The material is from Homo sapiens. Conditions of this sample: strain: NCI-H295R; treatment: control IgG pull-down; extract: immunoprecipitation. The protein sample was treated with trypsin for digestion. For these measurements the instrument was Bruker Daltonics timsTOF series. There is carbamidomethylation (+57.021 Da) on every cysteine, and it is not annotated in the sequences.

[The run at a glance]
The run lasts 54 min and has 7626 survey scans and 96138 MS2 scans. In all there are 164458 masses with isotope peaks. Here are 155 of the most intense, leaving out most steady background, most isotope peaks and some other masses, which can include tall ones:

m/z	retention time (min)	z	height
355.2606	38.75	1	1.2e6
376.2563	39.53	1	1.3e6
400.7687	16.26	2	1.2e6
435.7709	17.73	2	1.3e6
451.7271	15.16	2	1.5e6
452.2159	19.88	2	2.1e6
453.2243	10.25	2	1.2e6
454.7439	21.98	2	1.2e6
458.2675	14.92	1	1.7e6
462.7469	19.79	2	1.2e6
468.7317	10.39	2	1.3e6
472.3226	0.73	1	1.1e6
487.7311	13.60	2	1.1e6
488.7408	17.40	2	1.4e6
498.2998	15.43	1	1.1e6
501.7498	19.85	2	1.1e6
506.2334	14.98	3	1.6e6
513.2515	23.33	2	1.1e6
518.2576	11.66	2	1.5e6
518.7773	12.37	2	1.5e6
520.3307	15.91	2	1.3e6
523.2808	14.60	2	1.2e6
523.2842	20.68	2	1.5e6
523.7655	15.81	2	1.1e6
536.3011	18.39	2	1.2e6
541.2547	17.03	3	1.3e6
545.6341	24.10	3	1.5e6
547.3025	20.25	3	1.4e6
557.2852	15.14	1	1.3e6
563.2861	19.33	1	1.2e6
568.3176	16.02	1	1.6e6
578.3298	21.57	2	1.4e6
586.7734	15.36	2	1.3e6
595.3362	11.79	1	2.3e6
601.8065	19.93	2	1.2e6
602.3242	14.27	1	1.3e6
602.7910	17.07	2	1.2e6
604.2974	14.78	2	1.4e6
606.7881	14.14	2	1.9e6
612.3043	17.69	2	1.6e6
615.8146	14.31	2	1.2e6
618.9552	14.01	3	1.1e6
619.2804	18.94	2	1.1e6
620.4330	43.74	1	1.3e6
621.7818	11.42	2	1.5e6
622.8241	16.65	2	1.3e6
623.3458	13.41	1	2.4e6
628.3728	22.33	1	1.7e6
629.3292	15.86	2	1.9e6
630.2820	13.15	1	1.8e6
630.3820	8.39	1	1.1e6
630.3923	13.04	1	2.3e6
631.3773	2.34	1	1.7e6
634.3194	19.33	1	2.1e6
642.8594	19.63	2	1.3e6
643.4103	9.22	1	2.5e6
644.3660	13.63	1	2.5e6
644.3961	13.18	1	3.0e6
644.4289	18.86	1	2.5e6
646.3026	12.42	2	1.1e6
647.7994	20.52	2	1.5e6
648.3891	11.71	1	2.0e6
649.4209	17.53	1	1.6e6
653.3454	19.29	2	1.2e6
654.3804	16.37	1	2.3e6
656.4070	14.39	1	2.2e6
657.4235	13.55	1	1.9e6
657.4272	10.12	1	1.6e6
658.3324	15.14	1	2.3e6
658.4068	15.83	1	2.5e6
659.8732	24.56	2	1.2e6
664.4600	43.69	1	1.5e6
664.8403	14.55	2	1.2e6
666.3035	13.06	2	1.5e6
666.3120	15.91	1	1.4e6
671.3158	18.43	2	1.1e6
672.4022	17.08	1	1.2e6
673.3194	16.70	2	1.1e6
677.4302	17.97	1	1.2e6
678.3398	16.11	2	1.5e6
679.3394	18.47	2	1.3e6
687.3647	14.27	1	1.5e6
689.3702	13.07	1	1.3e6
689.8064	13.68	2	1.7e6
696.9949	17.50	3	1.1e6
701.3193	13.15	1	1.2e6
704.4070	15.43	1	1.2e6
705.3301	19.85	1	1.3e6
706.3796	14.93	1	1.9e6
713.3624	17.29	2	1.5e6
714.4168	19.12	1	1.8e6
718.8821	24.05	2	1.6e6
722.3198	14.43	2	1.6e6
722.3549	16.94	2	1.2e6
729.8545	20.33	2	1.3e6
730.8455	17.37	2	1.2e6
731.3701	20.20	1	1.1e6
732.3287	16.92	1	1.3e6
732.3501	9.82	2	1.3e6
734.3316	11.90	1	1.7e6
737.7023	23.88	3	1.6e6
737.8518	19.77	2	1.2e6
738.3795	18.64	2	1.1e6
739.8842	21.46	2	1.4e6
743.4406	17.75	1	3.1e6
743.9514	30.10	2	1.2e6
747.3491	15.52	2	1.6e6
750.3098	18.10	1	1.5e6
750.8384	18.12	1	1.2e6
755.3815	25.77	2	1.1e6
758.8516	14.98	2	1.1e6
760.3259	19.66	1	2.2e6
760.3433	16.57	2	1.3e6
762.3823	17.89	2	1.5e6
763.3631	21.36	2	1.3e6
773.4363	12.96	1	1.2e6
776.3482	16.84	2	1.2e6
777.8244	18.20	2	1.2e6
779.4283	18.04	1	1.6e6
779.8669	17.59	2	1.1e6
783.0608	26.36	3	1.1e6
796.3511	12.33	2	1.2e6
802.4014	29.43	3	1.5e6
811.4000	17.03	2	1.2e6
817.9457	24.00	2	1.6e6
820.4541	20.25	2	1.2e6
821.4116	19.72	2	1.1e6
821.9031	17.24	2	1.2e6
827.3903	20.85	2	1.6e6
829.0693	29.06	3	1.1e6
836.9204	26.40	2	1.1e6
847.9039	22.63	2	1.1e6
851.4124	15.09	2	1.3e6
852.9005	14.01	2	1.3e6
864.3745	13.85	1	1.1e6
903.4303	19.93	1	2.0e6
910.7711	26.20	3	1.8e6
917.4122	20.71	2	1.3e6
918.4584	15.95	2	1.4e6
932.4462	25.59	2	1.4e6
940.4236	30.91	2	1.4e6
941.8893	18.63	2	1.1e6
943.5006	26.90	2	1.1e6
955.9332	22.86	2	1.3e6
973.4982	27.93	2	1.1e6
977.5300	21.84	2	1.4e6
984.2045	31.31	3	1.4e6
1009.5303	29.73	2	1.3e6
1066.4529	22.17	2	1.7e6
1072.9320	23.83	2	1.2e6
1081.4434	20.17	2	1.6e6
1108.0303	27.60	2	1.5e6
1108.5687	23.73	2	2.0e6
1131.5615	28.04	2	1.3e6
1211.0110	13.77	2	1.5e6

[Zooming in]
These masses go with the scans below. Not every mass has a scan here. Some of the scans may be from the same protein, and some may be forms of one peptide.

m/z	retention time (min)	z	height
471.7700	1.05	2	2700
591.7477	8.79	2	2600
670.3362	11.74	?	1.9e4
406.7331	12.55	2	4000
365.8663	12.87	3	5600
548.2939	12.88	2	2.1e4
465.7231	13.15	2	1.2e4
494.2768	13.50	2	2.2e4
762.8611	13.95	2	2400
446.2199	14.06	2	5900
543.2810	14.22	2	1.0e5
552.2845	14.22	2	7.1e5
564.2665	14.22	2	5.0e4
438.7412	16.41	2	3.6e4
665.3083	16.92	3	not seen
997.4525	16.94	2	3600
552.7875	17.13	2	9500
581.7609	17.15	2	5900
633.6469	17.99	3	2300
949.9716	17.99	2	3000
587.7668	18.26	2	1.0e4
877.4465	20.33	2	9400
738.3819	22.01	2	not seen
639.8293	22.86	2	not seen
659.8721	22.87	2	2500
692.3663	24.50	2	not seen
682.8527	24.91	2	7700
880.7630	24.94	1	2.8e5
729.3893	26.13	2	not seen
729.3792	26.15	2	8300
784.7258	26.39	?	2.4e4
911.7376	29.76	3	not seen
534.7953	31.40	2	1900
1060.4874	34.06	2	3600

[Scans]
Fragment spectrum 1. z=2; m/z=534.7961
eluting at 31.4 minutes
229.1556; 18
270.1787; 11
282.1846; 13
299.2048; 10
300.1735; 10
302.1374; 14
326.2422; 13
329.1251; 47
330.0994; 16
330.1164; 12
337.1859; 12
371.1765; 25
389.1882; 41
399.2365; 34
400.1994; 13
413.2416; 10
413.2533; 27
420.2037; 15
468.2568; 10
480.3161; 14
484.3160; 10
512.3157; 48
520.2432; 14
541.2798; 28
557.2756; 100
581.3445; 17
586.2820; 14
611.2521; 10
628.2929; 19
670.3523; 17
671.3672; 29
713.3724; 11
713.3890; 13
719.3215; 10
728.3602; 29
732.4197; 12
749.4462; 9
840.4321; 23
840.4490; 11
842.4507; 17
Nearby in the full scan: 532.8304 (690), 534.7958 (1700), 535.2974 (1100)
Call: VLWIPACPL
Posterior probability: 98%
Other contenders: none in contention
Source protein: Disks large homolog 5 (DLG5, Q8TDM6)
Ion assignments: y_2 = 229.1556; internal PAC = 329.1251; y_3-H2O = 371.1765; y_3 = 389.1882; b_3 = 399.2365; internal LWI = 413.2533; b_4 = 512.3157; y_5 = 557.2756; y_6 = 670.3523; b_7 = 840.4490

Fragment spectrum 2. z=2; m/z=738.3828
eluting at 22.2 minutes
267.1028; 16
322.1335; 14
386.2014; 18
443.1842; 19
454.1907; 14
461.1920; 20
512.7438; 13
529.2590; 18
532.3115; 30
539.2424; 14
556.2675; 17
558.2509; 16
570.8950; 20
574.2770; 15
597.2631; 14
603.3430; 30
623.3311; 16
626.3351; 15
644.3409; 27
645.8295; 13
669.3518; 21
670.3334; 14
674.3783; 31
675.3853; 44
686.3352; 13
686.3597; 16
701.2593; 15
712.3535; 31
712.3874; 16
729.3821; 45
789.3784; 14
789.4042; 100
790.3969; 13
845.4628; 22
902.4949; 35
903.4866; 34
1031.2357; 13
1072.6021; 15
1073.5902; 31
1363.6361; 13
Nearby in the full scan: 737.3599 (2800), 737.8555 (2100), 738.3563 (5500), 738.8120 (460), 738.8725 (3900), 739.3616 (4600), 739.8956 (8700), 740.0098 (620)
Call: STSQGLLDAAGNLTK
Posterior probability: 99%
Other contenders: none in contention
Source protein: Acrosomal protein KIAA1210 (KIAA1210, Q9ULL0)
Ion assignments: y_8-H2O++ = 386.2014; b_5-H2O = 443.1842; b_5 = 461.1920; y_5 = 532.3115; b_6-H2O = 556.2675; b_6 = 574.2770; y_6 = 603.3430; y_13++ = 644.3409; b_7-H2O = 669.3518; b_7-NH3 = 670.3334; y_7 = 674.3783; y_14-NH3++ = 686.3597; p-H2O++ = 729.3821; y_8 = 789.4042; y_9 = 902.4949; y_11 = 1072.6021

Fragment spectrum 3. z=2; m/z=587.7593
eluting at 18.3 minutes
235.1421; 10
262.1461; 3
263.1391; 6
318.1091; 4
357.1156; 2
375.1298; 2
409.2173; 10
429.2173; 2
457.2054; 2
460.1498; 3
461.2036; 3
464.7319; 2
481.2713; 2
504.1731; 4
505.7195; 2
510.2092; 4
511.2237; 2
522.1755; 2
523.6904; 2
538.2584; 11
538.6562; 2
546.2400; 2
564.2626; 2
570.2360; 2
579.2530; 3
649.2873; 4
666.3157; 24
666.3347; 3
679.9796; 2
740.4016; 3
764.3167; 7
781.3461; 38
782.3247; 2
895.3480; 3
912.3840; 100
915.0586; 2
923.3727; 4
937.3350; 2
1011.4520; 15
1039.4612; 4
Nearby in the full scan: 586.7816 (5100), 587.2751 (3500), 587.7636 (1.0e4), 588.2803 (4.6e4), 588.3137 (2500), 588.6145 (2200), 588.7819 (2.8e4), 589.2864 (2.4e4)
Call: YVMDQEFSR
Posterior probability: 99%
Other contenders: none in contention
Source protein: Disks large homolog 5 (DLG5, Q8TDM6)
Ion assignments: a_2 = 235.1421; y_2 = 262.1461; b_2 = 263.1391; internal MDQ = 375.1298; y_3 = 409.2173; internal MDQE = 504.1731; y_4 = 538.2584; p-NH3++ = 579.2530; y_5-NH3 = 649.2873; y_5 = 666.3157; y_6-NH3 = 764.3167; y_6 = 781.3461; y_7 = 912.3840; y_8 = 1011.4520

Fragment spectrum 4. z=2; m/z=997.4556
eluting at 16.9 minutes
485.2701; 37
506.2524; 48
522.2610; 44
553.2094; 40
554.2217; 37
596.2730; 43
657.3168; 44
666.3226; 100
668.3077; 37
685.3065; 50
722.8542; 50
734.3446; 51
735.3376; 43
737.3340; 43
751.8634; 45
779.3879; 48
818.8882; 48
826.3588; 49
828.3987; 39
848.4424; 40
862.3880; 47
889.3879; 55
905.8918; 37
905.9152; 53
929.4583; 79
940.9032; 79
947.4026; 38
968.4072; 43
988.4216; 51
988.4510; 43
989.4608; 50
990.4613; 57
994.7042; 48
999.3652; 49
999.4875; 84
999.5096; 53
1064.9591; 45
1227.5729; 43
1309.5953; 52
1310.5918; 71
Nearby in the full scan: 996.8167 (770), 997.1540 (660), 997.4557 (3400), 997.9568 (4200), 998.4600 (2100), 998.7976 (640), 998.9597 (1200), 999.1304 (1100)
Call: IASSYYPEGDGDSSHLPAK
Posterior probability: 60%
Other contenders: none in contention
Source protein: Disks large homolog 5 (DLG5, Q8TDM6), if the peptide is right
Ion assignments: b_5 = 522.2610; b_6 = 685.3065; y_18++ = 940.9032; p-H2O++ = 988.4510; y_13 = 1309.5953; y_13 M+1 = 1310.5918

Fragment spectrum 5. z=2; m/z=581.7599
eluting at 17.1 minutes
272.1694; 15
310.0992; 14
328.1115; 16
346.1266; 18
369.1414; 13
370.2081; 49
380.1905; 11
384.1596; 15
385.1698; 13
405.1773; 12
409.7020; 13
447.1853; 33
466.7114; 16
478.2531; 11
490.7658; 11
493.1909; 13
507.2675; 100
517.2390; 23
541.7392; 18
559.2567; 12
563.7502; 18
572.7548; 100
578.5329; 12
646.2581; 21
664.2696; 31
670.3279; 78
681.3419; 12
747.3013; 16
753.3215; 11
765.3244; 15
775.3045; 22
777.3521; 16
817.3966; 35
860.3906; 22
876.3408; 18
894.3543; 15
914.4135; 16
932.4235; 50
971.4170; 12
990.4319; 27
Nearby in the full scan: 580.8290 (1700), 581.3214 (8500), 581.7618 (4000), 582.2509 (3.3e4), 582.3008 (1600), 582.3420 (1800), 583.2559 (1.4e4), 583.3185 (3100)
Call: ETDFYHTLH
Posterior probability: 99%
Other contenders: none in contention
Source protein: Disks large homolog 5 (DLG5, Q8TDM6)
Ion assignments: b_3-H2O = 328.1115; b_3 = 346.1266; y_3 = 370.2081; y_7++ = 466.7114; b_4 = 493.1909; y_4 = 507.2675; y_8++ = 517.2390; p-H2O++ = 572.7548; y_5 = 670.3279; b_6-H2O = 775.3045; y_6 = 817.3966; b_7-H2O = 876.3408; b_7 = 894.3543; y_7-H2O = 914.4135; y_7 = 932.4235

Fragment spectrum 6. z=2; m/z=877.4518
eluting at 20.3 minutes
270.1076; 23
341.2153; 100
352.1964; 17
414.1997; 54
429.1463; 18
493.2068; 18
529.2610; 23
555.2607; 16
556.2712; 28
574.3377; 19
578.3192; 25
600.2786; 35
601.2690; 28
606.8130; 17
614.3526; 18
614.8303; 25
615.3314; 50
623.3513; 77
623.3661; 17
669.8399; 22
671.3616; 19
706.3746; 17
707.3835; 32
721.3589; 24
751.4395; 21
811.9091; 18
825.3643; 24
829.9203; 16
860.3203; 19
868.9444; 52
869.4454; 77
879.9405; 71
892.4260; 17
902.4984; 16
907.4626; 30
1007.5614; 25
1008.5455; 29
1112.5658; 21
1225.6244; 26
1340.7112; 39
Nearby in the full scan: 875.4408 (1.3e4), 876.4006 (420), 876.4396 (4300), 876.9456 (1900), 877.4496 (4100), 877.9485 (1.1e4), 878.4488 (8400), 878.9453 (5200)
Call: DTAIQLQHQCALSLR
Posterior probability: 60%
Other contenders: none in contention
Source protein: Disks large homolog 5 (DLG5, Q8TDM6), if the peptide is right
Ion assignments: b_3-H2O = 270.1076; b_5 = 529.2610; p-NH3++ = 868.9444; p-NH3++ M+1 = 869.4454; b_8 = 907.4626; y_9 = 1112.5658; y_10 = 1225.6244

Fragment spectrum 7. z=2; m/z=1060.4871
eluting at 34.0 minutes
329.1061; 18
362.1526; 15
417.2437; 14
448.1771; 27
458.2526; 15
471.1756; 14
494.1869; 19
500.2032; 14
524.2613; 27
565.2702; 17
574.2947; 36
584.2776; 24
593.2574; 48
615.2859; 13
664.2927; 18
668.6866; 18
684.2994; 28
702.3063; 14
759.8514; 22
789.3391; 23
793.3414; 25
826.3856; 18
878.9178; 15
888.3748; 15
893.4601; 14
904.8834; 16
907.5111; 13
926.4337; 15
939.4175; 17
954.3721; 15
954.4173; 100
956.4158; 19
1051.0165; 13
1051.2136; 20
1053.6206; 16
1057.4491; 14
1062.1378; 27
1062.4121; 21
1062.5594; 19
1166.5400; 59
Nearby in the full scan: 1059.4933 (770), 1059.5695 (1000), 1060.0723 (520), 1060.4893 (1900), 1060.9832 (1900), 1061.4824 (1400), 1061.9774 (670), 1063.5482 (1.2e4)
Call: DSGSFVAFQNIPGSELMSSF
Posterior probability: 90%
Other contenders: none in contention
Source protein: Lamina-associated polypeptide 2, isoform alpha (TMPO, P42166)
Ion assignments: b_4-H2O = 329.1061; b_5 = 494.1869; y_5 = 584.2776; b_6 = 593.2574; b_7 = 664.2927; b_8-H2O = 793.3414; b_9 = 939.4175; y_9 = 954.4173; b_11 = 1166.5400

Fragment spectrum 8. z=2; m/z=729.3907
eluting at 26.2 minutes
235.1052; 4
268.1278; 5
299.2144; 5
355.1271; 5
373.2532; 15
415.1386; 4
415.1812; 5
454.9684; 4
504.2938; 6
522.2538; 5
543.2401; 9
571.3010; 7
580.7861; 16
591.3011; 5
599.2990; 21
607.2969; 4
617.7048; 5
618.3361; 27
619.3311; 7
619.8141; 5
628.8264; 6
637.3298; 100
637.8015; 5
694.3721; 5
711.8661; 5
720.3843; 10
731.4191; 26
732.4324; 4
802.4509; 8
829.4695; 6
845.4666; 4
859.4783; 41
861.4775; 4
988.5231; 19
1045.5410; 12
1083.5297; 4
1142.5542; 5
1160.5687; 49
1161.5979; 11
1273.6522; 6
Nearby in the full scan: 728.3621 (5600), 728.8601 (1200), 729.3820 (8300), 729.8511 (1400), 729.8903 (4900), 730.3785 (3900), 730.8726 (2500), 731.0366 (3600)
Call: ALLN(+0.98)GEGAINMVVR
Posterior probability: 99%
Other contenders: none in contention
Source protein: Disks large homolog 5 (DLG5, Q8TDM6)
Ion assignments: y_3 = 373.2532; internal LN(+0.98)GE = 415.1812; y_4 = 504.2938; y_11++ = 580.7861; b_6 = 599.2990; y_5 = 618.3361; y_12++ = 637.3298; p-H2O++ = 720.3843; y_6 = 731.4191; y_7 = 802.4509; y_8 = 859.4783; y_9 = 988.5231; y_10 = 1045.5410; y_11-H2O = 1142.5542; y_11 = 1160.5687; y_12 = 1273.6522

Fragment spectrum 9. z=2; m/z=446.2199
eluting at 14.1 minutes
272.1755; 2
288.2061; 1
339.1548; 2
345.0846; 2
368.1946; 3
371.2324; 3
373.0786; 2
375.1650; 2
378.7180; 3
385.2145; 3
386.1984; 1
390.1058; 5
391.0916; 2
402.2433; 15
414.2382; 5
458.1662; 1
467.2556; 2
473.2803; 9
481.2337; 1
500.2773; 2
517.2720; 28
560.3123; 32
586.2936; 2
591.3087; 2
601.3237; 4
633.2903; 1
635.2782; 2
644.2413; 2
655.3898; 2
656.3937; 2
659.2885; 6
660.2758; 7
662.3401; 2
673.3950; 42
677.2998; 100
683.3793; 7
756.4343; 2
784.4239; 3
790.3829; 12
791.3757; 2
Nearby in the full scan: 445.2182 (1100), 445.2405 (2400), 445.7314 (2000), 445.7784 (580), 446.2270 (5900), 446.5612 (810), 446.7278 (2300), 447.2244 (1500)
Call: TLCDNLR
Posterior probability: 98%
Other contenders: none in contention
Source protein: Disks large homolog 5 (DLG5, Q8TDM6)
Ion assignments: y_2 = 288.2061; y_5++ = 339.1548; b_3 = 375.1650; y_3-NH3 = 385.2145; internal CDN = 390.1058; y_3 = 402.2433; y_4 = 517.2720; y_5-H2O = 659.2885; y_5-NH3 = 660.2758; y_5 = 677.2998; y_6 = 790.3829

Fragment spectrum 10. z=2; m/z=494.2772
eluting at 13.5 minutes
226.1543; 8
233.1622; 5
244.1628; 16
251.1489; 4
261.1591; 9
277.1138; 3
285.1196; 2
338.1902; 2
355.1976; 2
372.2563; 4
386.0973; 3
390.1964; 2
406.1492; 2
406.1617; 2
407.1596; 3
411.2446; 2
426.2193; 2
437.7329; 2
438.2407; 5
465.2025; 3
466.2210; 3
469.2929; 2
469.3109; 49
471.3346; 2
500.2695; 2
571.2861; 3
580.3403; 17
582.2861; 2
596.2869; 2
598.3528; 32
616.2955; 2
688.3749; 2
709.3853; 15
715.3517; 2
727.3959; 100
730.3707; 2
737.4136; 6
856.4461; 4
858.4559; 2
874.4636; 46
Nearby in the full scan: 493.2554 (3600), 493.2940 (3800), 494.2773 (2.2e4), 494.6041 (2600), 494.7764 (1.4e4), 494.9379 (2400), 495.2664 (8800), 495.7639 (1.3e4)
Call: LFEEPKPK
Posterior probability: 99%
Other contenders: none in contention
Source protein: FERM, ARHGEF and pleckstrin domain-containing protein 1 (FARP1, Q9Y4F1)
Ion assignments: y_2-H2O = 226.1543; a_2 = 233.1622; y_2 = 244.1628; b_2 = 261.1591; y_6-H2O++ = 355.1976; y_3 = 372.2563; b_3 = 390.1964; internal FEE = 406.1617; y_7++ = 437.7329; y_4 = 469.3109; y_5-H2O = 580.3403; y_5 = 598.3528; b_5 = 616.2955; y_6-H2O = 709.3853; y_6 = 727.3959; y_7-H2O = 856.4461; y_7 = 874.4636

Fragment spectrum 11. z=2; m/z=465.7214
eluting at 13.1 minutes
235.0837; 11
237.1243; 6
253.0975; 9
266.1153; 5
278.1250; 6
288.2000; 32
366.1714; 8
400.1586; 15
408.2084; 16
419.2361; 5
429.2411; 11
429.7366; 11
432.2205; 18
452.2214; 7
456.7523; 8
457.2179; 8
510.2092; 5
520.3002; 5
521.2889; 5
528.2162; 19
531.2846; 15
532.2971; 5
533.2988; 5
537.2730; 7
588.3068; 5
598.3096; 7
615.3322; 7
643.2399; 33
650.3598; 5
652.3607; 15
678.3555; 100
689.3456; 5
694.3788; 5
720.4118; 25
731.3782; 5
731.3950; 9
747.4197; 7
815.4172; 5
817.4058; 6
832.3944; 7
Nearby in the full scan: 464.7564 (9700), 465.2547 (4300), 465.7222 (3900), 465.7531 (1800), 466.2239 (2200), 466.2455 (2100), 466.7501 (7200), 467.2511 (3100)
Call: DHFQDLR
Posterior probability: 99%
Other contenders: none in contention
Source protein: Disks large homolog 5 (DLG5, Q8TDM6)
Ion assignments: b_2-H2O = 235.0837; y_2 = 288.2000; b_3 = 400.1586; y_6++ = 408.2084; b_4-H2O = 510.2092; b_4 = 528.2162; y_4 = 531.2846; b_5 = 643.2399; y_5 = 678.3555; y_6 = 815.4172

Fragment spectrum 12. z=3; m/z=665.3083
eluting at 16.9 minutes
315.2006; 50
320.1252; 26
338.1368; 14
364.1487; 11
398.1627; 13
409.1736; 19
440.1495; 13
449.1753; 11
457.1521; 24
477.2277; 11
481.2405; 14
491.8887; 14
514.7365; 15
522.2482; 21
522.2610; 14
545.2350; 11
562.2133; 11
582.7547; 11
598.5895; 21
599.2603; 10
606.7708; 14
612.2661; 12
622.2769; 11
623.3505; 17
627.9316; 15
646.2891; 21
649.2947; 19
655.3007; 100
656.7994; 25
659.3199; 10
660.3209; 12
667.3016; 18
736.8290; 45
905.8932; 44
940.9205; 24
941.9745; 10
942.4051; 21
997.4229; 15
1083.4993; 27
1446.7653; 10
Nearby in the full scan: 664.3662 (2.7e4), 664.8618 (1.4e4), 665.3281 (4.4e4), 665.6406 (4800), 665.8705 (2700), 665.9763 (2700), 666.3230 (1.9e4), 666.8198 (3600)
Call: IASSYYPEGDGDSSHLPAK
Posterior probability: 90%
Other contenders: none in contention
Source protein: Disks large homolog 5 (DLG5, Q8TDM6)
Ion assignments: y_3 = 315.2006; b_5 = 522.2610; y_12++ = 606.7708; y_13-H2O++ = 646.2891; y_13++ = 655.3007; b_6-H2O = 667.3016; y_14++ = 736.8290; y_18++ = 940.9205; y_11 = 1083.4993

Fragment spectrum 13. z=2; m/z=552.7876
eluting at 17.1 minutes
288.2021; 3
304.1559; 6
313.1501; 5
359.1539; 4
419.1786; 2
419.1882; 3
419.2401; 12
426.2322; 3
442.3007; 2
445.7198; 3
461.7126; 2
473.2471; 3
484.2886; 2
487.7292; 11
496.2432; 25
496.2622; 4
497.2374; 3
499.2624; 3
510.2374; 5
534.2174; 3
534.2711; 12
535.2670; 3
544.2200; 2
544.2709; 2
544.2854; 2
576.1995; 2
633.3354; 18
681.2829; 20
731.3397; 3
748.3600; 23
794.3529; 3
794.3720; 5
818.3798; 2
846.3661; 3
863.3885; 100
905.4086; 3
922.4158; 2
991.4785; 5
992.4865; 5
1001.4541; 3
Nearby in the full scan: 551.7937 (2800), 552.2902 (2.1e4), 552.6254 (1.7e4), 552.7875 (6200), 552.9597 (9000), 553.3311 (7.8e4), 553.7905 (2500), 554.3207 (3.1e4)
Call: LKDDVDMLR
Posterior probability: 99%
Other contenders: none in contention
Source protein: Disks large homolog 5 (DLG5, Q8TDM6)
Ion assignments: y_2 = 288.2021; internal KDD = 359.1539; y_3 = 419.2401; y_8-NH3++ = 487.7292; y_8++ = 496.2432; y_4 = 534.2711; p-NH3++ = 544.2709; y_5 = 633.3354; y_6-NH3 = 731.3397; y_6 = 748.3600; y_7-NH3 = 846.3661; y_7 = 863.3885; y_8 = 991.4785; y_8 M+1 = 992.4865
Looks chimeric with: SPQIFDDER, charge 2, m/z 553.76; its peaks: b_3 = 313.1501; y_3 = 419.1882; b_4 = 426.2322; y_5 = 681.2829; y_7 = 922.4158

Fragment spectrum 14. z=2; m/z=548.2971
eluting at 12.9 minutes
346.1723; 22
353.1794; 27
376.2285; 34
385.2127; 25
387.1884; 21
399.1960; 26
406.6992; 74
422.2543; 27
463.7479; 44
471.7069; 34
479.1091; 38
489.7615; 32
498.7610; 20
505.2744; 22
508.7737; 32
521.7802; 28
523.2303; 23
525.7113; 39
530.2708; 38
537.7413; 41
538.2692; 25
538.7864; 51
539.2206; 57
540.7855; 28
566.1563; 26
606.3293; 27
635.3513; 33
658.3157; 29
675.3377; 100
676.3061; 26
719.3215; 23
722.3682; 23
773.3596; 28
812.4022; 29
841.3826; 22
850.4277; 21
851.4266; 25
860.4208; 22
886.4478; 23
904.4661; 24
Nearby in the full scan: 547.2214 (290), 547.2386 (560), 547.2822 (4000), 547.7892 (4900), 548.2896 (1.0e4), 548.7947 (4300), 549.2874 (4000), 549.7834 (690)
Call: VAIHNADLSR
Posterior probability: 90%
Other contenders: none in contention
Source protein: Disks large homolog 5 (DLG5, Q8TDM6)
Ion assignments: y_7++ = 406.6992; y_9-H2O++ = 489.7615; y_9++ = 498.7610; b_6 = 606.3293; y_6-NH3 = 658.3157; y_6 = 675.3377; y_7 = 812.4022

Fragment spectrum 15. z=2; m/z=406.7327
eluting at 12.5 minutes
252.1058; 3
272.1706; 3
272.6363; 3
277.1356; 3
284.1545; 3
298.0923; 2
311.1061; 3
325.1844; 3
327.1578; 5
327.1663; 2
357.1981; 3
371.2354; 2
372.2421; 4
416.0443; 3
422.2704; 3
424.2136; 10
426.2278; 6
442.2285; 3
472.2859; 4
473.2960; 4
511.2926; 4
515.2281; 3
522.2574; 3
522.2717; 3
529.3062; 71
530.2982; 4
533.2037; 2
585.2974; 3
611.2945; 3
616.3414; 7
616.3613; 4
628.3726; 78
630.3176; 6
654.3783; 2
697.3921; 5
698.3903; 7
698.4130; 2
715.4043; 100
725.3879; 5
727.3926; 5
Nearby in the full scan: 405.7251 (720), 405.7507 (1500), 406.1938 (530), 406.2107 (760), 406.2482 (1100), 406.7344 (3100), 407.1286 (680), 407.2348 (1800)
Call: PSVGTVPR
Posterior probability: 99%
Other contenders: none in contention
Source protein: Disks large homolog 5 (DLG5, Q8TDM6)
Ion assignments: y_2 = 272.1706; b_3 = 284.1545; y_3 = 371.2354; b_5-H2O = 424.2136; b_5 = 442.2285; y_4 = 472.2859; y_5-H2O = 511.2926; y_5 = 529.3062; y_6 = 628.3726; y_7-H2O = 697.3921; y_7 = 715.4043

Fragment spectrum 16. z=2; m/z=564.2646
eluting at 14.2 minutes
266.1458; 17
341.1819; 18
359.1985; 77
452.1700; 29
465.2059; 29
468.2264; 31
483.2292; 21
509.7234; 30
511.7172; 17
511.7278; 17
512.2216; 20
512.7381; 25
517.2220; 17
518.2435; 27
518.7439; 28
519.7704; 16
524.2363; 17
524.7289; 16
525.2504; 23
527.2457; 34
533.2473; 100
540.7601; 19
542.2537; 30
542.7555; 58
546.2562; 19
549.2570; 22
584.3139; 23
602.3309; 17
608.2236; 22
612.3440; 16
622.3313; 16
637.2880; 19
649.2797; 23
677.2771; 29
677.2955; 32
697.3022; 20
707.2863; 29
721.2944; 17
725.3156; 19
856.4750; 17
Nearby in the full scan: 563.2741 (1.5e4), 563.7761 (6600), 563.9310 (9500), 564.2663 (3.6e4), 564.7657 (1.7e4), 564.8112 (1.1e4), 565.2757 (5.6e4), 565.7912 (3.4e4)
Call: ASTLESGVPSR and an aluminium ion in place of three protons (+23.958 Da), position not fixed by the fragments
Posterior probability: 35%
Other contenders: none in contention
Ion assignments: y_3 = 359.1985; y_6-H2O = 584.3139; y_6 = 602.3309

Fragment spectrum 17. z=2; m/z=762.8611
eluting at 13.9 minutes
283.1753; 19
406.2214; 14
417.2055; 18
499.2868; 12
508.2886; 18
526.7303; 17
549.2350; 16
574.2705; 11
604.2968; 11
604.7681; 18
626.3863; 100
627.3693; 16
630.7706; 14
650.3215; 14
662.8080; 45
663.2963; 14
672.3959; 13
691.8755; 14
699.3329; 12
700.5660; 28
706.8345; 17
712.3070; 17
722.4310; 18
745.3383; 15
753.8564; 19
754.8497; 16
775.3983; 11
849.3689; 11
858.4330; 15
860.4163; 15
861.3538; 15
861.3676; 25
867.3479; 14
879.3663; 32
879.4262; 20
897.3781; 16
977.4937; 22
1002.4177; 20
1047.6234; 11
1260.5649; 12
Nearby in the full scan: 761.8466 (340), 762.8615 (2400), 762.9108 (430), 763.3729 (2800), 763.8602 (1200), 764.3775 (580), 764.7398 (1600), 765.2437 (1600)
Call: LSMSEVKDDNSATK
Posterior probability: 60%
Other contenders: none in contention
Source protein: Disks large homolog 5 (DLG5, Q8TDM6), if the peptide is right
Ion assignments: b_12-NH3++ = 630.7706; y_12++ = 662.8080; p-H2O++ = 753.8564; b_7 = 775.3983; y_8-H2O = 860.4163; y_9 = 977.4937; b_12-NH3 = 1260.5649

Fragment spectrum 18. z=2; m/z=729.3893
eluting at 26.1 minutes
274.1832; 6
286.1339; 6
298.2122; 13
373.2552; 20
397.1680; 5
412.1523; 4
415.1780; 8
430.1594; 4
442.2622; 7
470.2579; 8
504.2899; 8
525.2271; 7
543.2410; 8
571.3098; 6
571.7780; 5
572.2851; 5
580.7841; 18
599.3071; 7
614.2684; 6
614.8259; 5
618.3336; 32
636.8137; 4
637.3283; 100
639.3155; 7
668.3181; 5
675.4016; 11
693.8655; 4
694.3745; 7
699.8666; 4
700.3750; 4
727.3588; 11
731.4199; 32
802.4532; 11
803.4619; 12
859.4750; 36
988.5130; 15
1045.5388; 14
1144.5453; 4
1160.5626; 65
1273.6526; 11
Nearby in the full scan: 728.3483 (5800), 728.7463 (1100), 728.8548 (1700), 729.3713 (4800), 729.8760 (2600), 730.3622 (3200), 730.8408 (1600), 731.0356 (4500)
Same precursor as scan 8 and at about the same time. Shared peaks include that scan's y_7, y_8, y_9, y_10, y_11, y_11++, y_12 and y_12++.
Call: ALLN(+0.98)GEGAINMVVR
Posterior probability: 99%
Other contenders: none in contention
Source protein: Disks large homolog 5 (DLG5, Q8TDM6)
Ion assignments: y_2 = 274.1832; b_3 = 298.2122; y_3 = 373.2552; internal LN(+0.98)GE = 415.1780; a_5 = 442.2622; b_5 = 470.2579; y_4 = 504.2899; y_11-H2O++ = 571.7780; y_11-H2O++ M+1 = 572.2851; y_11++ = 580.7841; b_6 = 599.3071; y_5 = 618.3336; y_12++ = 637.3283; y_13++ = 693.8655; b_8 = 727.3588; y_6 = 731.4199; y_7 = 802.4532; y_8 = 859.4750; y_9 = 988.5130; y_10 = 1045.5388; y_11 = 1160.5626; y_12 = 1273.6526

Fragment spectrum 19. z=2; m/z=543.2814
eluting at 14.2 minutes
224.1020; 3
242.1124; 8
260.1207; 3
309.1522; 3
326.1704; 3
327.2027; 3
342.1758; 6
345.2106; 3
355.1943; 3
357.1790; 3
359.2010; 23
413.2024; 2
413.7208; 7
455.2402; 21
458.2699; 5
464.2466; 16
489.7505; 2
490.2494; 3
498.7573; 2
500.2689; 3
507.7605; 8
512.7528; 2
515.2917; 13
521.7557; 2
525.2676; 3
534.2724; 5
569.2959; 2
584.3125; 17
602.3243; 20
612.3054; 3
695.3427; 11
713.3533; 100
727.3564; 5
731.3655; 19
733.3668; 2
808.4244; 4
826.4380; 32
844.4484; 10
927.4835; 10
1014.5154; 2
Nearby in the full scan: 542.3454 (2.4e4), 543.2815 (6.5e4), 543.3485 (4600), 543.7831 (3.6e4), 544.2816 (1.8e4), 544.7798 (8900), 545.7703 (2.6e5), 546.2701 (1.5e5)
Call: ASTLE(-18.01)SGVPSR
Posterior probability: 45%
Other contenders: ASTLES(-18.01)GVPSR, probability 40%
Localization is not certain.
Ion assignments (best match): b_3-H2O = 242.1124; b_3 = 260.1207; internal TLE(-18.01) = 326.1704; y_3-NH3 = 342.1758; b_4-H2O = 355.1943; y_7++ = 357.1790; y_3 = 359.2010; internal STLE(-18.01) = 413.2024; y_8++ = 413.7208; y_9-H2O++ = 455.2402; y_4 = 458.2699; y_9++ = 464.2466; y_10-H2O++ = 498.7573; y_10++ = 507.7605; y_5 = 515.2917; p-H2O++ = 534.2724; y_6-H2O = 584.3125; y_6 = 602.3243; y_7-H2O = 695.3427; y_7 = 713.3533; b_8 = 727.3564; y_8-H2O = 808.4244; y_8 = 826.4380; y_9 = 927.4835; y_10 = 1014.5154

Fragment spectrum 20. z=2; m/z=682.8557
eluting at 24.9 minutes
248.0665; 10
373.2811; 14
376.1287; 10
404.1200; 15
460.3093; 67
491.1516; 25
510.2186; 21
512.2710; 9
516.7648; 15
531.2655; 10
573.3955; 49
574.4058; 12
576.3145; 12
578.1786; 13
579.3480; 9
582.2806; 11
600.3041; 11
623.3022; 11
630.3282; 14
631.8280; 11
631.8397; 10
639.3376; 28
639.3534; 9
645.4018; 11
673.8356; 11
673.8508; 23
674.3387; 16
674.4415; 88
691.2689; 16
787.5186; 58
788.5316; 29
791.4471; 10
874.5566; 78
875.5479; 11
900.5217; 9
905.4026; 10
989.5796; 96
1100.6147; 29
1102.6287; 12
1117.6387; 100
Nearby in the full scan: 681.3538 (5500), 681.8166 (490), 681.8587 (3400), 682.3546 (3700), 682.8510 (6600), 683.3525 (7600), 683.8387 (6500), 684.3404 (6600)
Call: SCQDSLTLSLLK
Posterior probability: 99%
Other contenders: none in contention
Source protein: Disks large homolog 5 (DLG5, Q8TDM6)
Ion assignments: b_2 = 248.0665; y_3 = 373.2811; b_3 = 376.1287; internal CQD = 404.1200; y_4 = 460.3093; b_4 = 491.1516; y_5 = 573.3955; b_5 = 578.1786; y_11-H2O++ = 630.3282; y_11++ = 639.3376; p-H2O++ = 673.8508; p-NH3++ = 674.3387; y_6 = 674.4415; b_6 = 691.2689; y_7 = 787.5186; y_8 = 874.5566; b_8 = 905.4026; y_9 = 989.5796; y_10-NH3 = 1100.6147; y_10 = 1117.6387

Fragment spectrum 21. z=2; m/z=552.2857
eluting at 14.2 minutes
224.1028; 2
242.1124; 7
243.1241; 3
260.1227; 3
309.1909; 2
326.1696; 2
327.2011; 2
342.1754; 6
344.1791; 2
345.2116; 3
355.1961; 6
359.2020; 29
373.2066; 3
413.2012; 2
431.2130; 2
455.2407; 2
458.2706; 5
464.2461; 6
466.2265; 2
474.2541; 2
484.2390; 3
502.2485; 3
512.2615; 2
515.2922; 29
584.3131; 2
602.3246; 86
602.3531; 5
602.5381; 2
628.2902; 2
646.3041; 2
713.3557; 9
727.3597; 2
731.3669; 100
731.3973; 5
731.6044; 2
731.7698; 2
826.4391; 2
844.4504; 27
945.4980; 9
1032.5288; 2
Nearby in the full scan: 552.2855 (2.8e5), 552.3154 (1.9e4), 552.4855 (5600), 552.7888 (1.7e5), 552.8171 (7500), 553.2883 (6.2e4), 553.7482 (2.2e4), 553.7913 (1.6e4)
Call: ASTLESGVPSR
Posterior probability: 99%
Other contenders: none in contention
Ion assignments: b_3-H2O = 242.1124; b_3 = 260.1227; internal TLE-H2O = 326.1696; y_3-NH3 = 342.1754; internal TLE = 344.1791; a_4 = 345.2116; b_4-H2O = 355.1961; y_3 = 359.2020; b_4 = 373.2066; internal STLE = 431.2130; y_4 = 458.2706; y_9-H2O++ = 464.2461; a_5 = 474.2541; b_5-H2O = 484.2390; b_5 = 502.2485; y_5 = 515.2922; y_6-H2O = 584.3131; y_6 = 602.3246; b_7-H2O = 628.2902; b_7 = 646.3041; y_7-H2O = 713.3557; b_8-H2O = 727.3597; y_7 = 731.3669; y_8-H2O = 826.4391; y_8 = 844.4504; y_9 = 945.4980; y_10 = 1032.5288

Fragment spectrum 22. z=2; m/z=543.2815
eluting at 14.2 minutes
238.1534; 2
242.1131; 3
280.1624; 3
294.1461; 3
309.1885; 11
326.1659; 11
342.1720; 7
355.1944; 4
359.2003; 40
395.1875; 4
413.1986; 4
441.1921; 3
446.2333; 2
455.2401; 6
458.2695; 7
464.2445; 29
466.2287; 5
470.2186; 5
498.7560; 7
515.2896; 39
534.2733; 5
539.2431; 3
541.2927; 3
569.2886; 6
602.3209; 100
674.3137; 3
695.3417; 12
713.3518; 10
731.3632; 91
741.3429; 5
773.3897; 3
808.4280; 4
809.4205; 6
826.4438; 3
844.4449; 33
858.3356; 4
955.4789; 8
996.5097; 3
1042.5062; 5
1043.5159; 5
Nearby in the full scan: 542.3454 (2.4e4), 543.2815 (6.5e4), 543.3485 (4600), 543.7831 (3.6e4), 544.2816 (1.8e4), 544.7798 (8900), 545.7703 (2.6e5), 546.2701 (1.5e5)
Compared with scan 21, this peptide measures about 18.01 Da lighter. Recurring here: scan 21's y_3, y_4, y_5, y_6, y_7 and y_8. Moved by the same mass: that scan's b_3 to 242.1131, b_4 to 355.1944.
Call: AST(-18.01)LESGVPSR
Posterior probability: 80%
Other contenders: AS(-18.01)TLESGVPSR, probability 5%
Localization is not certain.
Ion assignments (best match): b_3 = 242.1131; internal T(-18.01)LE = 326.1659; y_3-NH3 = 342.1720; b_4 = 355.1944; y_3 = 359.2003; internal ST(-18.01)LE = 413.1986; y_9-H2O++ = 455.2401; y_4 = 458.2695; y_9++ = 464.2445; b_5-H2O = 466.2287; y_10-H2O++ = 498.7560; y_5 = 515.2896; p-H2O++ = 534.2733; y_6 = 602.3209; y_7-H2O = 713.3518; y_7 = 731.3632; y_8 = 844.4449; y_10-H2O = 996.5097

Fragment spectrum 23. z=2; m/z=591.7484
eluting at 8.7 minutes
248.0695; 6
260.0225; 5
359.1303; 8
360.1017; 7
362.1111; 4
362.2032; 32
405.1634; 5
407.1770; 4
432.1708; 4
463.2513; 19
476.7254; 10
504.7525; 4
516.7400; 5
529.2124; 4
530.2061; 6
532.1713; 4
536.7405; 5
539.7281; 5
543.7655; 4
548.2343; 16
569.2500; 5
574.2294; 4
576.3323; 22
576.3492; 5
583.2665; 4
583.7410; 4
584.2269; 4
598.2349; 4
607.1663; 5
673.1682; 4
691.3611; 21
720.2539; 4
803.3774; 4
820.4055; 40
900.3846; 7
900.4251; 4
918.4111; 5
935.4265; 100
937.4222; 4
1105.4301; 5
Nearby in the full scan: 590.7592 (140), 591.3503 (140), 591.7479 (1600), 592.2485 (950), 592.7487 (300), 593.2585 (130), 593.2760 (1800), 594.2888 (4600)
Call: SCDEDLTSQK
Posterior probability: 99%
Other contenders: none in contention
Source protein: Disks large homolog 5 (DLG5, Q8TDM6)
Ion assignments: b_2 = 248.0695; internal DED = 360.1017; y_3 = 362.2032; y_4 = 463.2513; y_9++ = 548.2343; y_5 = 576.3323; b_5 = 607.1663; y_6 = 691.3611; b_6 = 720.2539; y_7-NH3 = 803.3774; y_7 = 820.4055; y_8-NH3 = 918.4111; y_8 = 935.4265

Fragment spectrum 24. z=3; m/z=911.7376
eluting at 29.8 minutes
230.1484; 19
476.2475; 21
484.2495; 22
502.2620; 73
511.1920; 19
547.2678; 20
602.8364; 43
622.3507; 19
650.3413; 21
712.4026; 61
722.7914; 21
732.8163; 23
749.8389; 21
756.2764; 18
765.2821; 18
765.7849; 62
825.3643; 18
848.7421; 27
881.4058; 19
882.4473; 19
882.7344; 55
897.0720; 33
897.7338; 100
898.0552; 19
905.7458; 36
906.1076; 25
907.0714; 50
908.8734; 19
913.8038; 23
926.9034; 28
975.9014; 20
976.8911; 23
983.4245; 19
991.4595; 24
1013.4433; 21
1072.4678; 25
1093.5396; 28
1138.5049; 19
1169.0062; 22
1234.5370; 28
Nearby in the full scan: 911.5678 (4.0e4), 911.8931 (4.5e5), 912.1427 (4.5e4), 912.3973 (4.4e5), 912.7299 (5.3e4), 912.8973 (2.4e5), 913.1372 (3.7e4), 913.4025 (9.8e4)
Call: ALGFDMAEGVNEPCFPGDCGIFVTK selected as M+2
Posterior probability: 35%
Other contenders: ALGFDMAEGVN(+0.98)EPCFPGDCGIFVTK selected as M+1, probability 5%
Deamidation and a 13C precursor both add about 1 Da.
Source protein: Disks large homolog 5 (DLG5, Q8TDM6), if the peptide is right
Ion assignments (best match): y_2-H2O = 230.1484; y_10++ = 547.2678; b_10 = 991.4595; y_18++ = 1013.4433; y_10 = 1093.5396; b_12 = 1234.5370

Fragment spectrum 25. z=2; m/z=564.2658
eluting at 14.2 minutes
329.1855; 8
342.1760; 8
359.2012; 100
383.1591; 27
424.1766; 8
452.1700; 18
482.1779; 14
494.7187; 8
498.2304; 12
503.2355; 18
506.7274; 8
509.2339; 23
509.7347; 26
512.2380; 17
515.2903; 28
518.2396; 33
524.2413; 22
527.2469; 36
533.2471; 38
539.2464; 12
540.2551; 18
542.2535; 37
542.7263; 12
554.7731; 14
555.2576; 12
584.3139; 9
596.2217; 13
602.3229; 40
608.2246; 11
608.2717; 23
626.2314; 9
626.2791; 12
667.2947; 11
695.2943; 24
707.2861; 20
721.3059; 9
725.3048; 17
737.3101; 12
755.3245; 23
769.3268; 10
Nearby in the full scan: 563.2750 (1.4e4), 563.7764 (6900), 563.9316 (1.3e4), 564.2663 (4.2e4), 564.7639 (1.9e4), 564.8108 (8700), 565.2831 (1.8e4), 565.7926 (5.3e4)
Call: ASTLESGVPSR + an aluminium ion in place of three protons (+23.958 Da) (site open)
Posterior probability: 40%
Other contenders: none in contention
Ion assignments: y_3-NH3 = 342.1760; y_3 = 359.2012; y_5 = 515.2903; p-H2O++ = 555.2576; y_6-H2O = 584.3139; y_6 = 602.3229; y_7-H2O = 737.3101; y_7 = 755.3245; b_8 = 769.3268

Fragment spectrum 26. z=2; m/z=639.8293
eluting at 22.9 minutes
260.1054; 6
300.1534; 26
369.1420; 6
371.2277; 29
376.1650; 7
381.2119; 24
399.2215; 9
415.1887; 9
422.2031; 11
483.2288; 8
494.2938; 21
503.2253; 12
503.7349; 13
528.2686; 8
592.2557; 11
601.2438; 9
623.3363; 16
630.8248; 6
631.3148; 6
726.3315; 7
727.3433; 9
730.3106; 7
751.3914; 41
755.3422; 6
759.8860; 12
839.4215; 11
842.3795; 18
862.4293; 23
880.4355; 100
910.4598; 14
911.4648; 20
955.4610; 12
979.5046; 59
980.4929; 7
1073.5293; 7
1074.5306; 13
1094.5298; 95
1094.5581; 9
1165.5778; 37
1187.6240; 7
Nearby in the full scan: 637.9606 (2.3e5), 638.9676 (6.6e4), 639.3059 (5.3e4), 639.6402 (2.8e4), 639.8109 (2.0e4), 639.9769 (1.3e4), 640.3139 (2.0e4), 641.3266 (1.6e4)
Call: LADVEQELSFK
Posterior probability: 99%
Other contenders: none in contention
Source protein: Disks large homolog 5 (DLG5, Q8TDM6)
Ion assignments: b_3 = 300.1534; a_4 = 371.2277; y_3 = 381.2119; b_4 = 399.2215; y_4 = 494.2938; b_5 = 528.2686; y_5 = 623.3363; p-H2O++ = 630.8248; p-NH3++ = 631.3148; y_6 = 751.3914; y_7-H2O = 862.4293; y_7 = 880.4355; y_8 = 979.5046; y_9 = 1094.5298

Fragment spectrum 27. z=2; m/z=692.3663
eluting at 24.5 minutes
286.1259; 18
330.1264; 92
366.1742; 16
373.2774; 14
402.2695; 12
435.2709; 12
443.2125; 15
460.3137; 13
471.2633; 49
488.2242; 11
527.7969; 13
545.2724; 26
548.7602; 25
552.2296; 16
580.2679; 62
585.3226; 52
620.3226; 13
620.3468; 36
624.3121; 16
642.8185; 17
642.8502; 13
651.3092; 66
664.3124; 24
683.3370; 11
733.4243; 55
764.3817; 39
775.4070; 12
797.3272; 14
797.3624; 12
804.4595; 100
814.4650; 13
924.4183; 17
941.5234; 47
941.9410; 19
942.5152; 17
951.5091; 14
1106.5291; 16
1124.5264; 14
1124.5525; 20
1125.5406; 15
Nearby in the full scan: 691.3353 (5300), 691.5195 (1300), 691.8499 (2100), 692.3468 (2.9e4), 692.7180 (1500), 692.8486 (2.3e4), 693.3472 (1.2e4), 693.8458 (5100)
Call: VDDIHAICSLLK
Posterior probability: 99%
Other contenders: none in contention
Source protein: Rac GTPase-activating protein 1 (RACGAP1, Q9H0H5)
Ion assignments: b_3 = 330.1264; internal DIH = 366.1742; y_3 = 373.2774; internal IHAI = 435.2709; b_4 = 443.2125; y_4 = 460.3137; y_8++ = 471.2633; b_5 = 580.2679; y_10++ = 585.3226; y_5 = 620.3468; b_6 = 651.3092; y_6 = 733.4243; b_7 = 764.3817; y_7 = 804.4595; b_8 = 924.4183; y_8 = 941.5234; b_10-H2O = 1106.5291; b_10 = 1124.5525

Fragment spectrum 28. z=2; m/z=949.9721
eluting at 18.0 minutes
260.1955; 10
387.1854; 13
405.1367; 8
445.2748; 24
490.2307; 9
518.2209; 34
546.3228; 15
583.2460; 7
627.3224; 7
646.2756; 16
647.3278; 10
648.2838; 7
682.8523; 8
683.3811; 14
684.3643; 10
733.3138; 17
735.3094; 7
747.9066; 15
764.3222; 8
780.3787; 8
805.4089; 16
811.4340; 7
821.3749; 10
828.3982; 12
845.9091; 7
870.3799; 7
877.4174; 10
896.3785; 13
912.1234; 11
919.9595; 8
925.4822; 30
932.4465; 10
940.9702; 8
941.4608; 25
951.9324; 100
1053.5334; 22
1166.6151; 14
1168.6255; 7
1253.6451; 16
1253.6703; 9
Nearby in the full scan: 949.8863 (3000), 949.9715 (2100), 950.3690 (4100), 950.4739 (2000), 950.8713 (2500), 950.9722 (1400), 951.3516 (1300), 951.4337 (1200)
Call: AMSDLQSLQNQHTNALK
Posterior probability: 99%
Other contenders: none in contention
Source protein: Disks large homolog 5 (DLG5, Q8TDM6)
Ion assignments: y_2 = 260.1955; b_4 = 405.1367; y_4 = 445.2748; a_5 = 490.2307; b_5 = 518.2209; y_5 = 546.3228; y_11++ = 627.3224; b_6 = 646.2756; y_12-NH3++ = 682.8523; y_6 = 683.3811; b_7 = 733.3138; y_13++ = 747.9066; y_14++ = 805.4089; y_7 = 811.4340; b_8-H2O = 828.3982; y_8 = 925.4822; p-H2O++ = 940.9702; p-NH3++ = 941.4608; y_9 = 1053.5334; y_10 = 1166.6151; y_11 = 1253.6703

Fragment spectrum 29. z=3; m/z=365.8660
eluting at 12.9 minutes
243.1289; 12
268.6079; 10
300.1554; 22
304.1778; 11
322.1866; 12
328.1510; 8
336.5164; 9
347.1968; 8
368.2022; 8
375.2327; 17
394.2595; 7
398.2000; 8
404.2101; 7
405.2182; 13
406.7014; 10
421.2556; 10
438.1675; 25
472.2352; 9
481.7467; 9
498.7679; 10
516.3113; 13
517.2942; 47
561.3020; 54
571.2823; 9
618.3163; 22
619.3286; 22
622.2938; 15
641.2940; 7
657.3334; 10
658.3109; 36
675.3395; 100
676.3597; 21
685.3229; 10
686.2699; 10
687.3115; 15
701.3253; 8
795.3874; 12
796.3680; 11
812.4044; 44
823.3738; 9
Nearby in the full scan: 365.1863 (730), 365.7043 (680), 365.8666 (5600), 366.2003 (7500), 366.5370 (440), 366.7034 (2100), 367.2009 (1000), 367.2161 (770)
The same neutral mass as scan 14, at another charge and at about the same time. Recurring here: that scan's y_6, y_7, y_7++ and y_9++.
Call: VAIHNADLSR
Posterior probability: 99%
Other contenders: none in contention
Source protein: Disks large homolog 5 (DLG5, Q8TDM6)
Ion assignments: internal ADL = 300.1554; internal AIH = 322.1866; y_3 = 375.2327; y_7++ = 406.7014; b_4 = 421.2556; y_9++ = 498.7679; b_5-H2O = 517.2942; y_5 = 561.3020; y_6-H2O = 657.3334; y_6-NH3 = 658.3109; y_6 = 675.3395; y_7-NH3 = 795.3874; y_7 = 812.4044

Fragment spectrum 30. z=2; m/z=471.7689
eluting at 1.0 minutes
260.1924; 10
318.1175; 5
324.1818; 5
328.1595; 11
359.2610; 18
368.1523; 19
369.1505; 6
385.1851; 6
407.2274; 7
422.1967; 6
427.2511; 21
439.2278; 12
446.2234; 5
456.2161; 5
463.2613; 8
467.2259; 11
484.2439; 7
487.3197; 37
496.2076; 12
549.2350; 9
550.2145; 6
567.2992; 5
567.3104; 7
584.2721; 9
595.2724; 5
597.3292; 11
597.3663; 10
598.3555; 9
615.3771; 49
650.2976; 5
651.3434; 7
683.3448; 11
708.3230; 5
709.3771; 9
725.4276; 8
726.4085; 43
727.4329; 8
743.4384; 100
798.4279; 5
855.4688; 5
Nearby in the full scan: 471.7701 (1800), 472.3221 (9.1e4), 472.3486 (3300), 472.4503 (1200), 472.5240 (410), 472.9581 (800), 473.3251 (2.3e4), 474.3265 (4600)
Call: AQQQQVLK
Posterior probability: 99%
Other contenders: none in contention
Source protein: Disks large homolog 5 (DLG5, Q8TDM6)
Ion assignments: y_2 = 260.1924; b_3 = 328.1595; y_3 = 359.2610; b_4 = 456.2161; p-NH3++ = 463.2613; internal QQQV = 484.2439; y_4 = 487.3197; b_5 = 584.2721; y_5-NH3 = 598.3555; y_5 = 615.3771; b_6 = 683.3448; y_6-NH3 = 726.4085; y_6 = 743.4384

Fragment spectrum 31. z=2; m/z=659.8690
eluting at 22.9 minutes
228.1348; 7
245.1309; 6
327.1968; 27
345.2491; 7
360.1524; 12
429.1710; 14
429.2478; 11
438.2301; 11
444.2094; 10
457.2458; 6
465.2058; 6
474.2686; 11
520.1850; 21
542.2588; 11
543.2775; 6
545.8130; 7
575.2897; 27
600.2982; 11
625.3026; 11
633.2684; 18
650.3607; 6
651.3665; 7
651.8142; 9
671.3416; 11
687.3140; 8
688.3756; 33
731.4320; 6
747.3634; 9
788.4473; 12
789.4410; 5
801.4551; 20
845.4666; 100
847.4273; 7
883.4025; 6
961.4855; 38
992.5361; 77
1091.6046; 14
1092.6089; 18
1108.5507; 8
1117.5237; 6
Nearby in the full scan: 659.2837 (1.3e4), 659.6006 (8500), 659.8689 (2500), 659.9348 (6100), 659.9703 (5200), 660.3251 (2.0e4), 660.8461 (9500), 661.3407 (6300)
Call: NIVFGGGTEVVVK
Posterior probability: 99%
Other contenders: none in contention
Ion assignments: b_2 = 228.1348; b_3 = 327.1968; y_3 = 345.2491; b_4-NH3 = 457.2458; b_4 = 474.2686; y_7 = 731.4320; y_8 = 788.4473; y_9 = 845.4666; y_10 = 992.5361; y_11 = 1091.6046; y_11 M+1 = 1092.6089

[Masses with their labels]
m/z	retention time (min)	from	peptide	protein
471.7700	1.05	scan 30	AQQQQVLK	DLG5
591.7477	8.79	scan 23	SCDEDLTSQK	DLG5
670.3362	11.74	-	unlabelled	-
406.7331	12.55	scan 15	PSVGTVPR	DLG5
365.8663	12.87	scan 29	VAIHNADLSR	DLG5
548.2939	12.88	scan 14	VAIHNADLSR	DLG5
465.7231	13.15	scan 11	DHFQDLR	DLG5
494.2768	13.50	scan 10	LFEEPKPK	FARP1
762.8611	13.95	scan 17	LSMSEVKDDNSATK (uncertain)	DLG5, if the peptide is right
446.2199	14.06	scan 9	TLCDNLR	DLG5
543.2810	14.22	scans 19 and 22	AST(-18.01)LESGVPSR (site uncertain)	-
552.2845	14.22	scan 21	ASTLESGVPSR	-
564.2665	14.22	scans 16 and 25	ASTLESGVPSR with an aluminium ion in place of three protons (+23.958 Da); the site is not settled (only a guess)	-
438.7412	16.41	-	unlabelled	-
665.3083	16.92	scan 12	IASSYYPEGDGDSSHLPAK	DLG5
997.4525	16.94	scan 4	IASSYYPEGDGDSSHLPAK (uncertain)	DLG5, if the peptide is right
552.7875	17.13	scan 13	LKDDVDMLR	DLG5
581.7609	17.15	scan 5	ETDFYHTLH	DLG5
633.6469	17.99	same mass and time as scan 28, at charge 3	AMSDLQSLQNQHTNALK	DLG5
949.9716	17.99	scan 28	AMSDLQSLQNQHTNALK	DLG5
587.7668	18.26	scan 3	YVMDQEFSR	DLG5
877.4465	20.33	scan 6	DTAIQLQHQCALSLR (uncertain)	DLG5, if the peptide is right
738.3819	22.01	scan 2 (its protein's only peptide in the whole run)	STSQGLLDAAGNLTK	KIAA1210 (rests on one peptide)
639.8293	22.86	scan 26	LADVEQELSFK	DLG5
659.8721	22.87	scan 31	NIVFGGGTEVVVK	-
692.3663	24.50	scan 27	VDDIHAICSLLK	RACGAP1
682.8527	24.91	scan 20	SCQDSLTLSLLK	DLG5
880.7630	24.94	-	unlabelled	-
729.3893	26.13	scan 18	ALLN(+0.98)GEGAINMVVR	DLG5
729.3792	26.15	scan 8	ALLN(+0.98)GEGAINMVVR	DLG5
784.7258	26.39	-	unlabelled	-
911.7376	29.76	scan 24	ALGFDMAEGVNEPCFPGDCGIFVTK selected as M+2 (only a guess)	DLG5, if the peptide is right
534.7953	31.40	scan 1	VLWIPACPL	DLG5
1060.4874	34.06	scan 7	DSGSFVAFQNIPGSELMSSF	TMPO

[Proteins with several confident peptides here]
- Scans 1, 3, 5, 8, 9, 11, 12, 13, 14, 15, 18, 20, 23, 26, 28, 29 and 30: 15 peptides of Disks large homolog 5 (DLG5, Q8TDM6). These scans cover residues 66-72, 198-214, 222-230, 240-248, 284-291, 328-337, 542-548, 694-707, 783-794, 1073-1091, 1093-1102, 1173-1180, 1605-1615, 1655-1663 and 1911-1919 of its 1919 residues. Scans 4, 6, 17 and 24 may belong here too.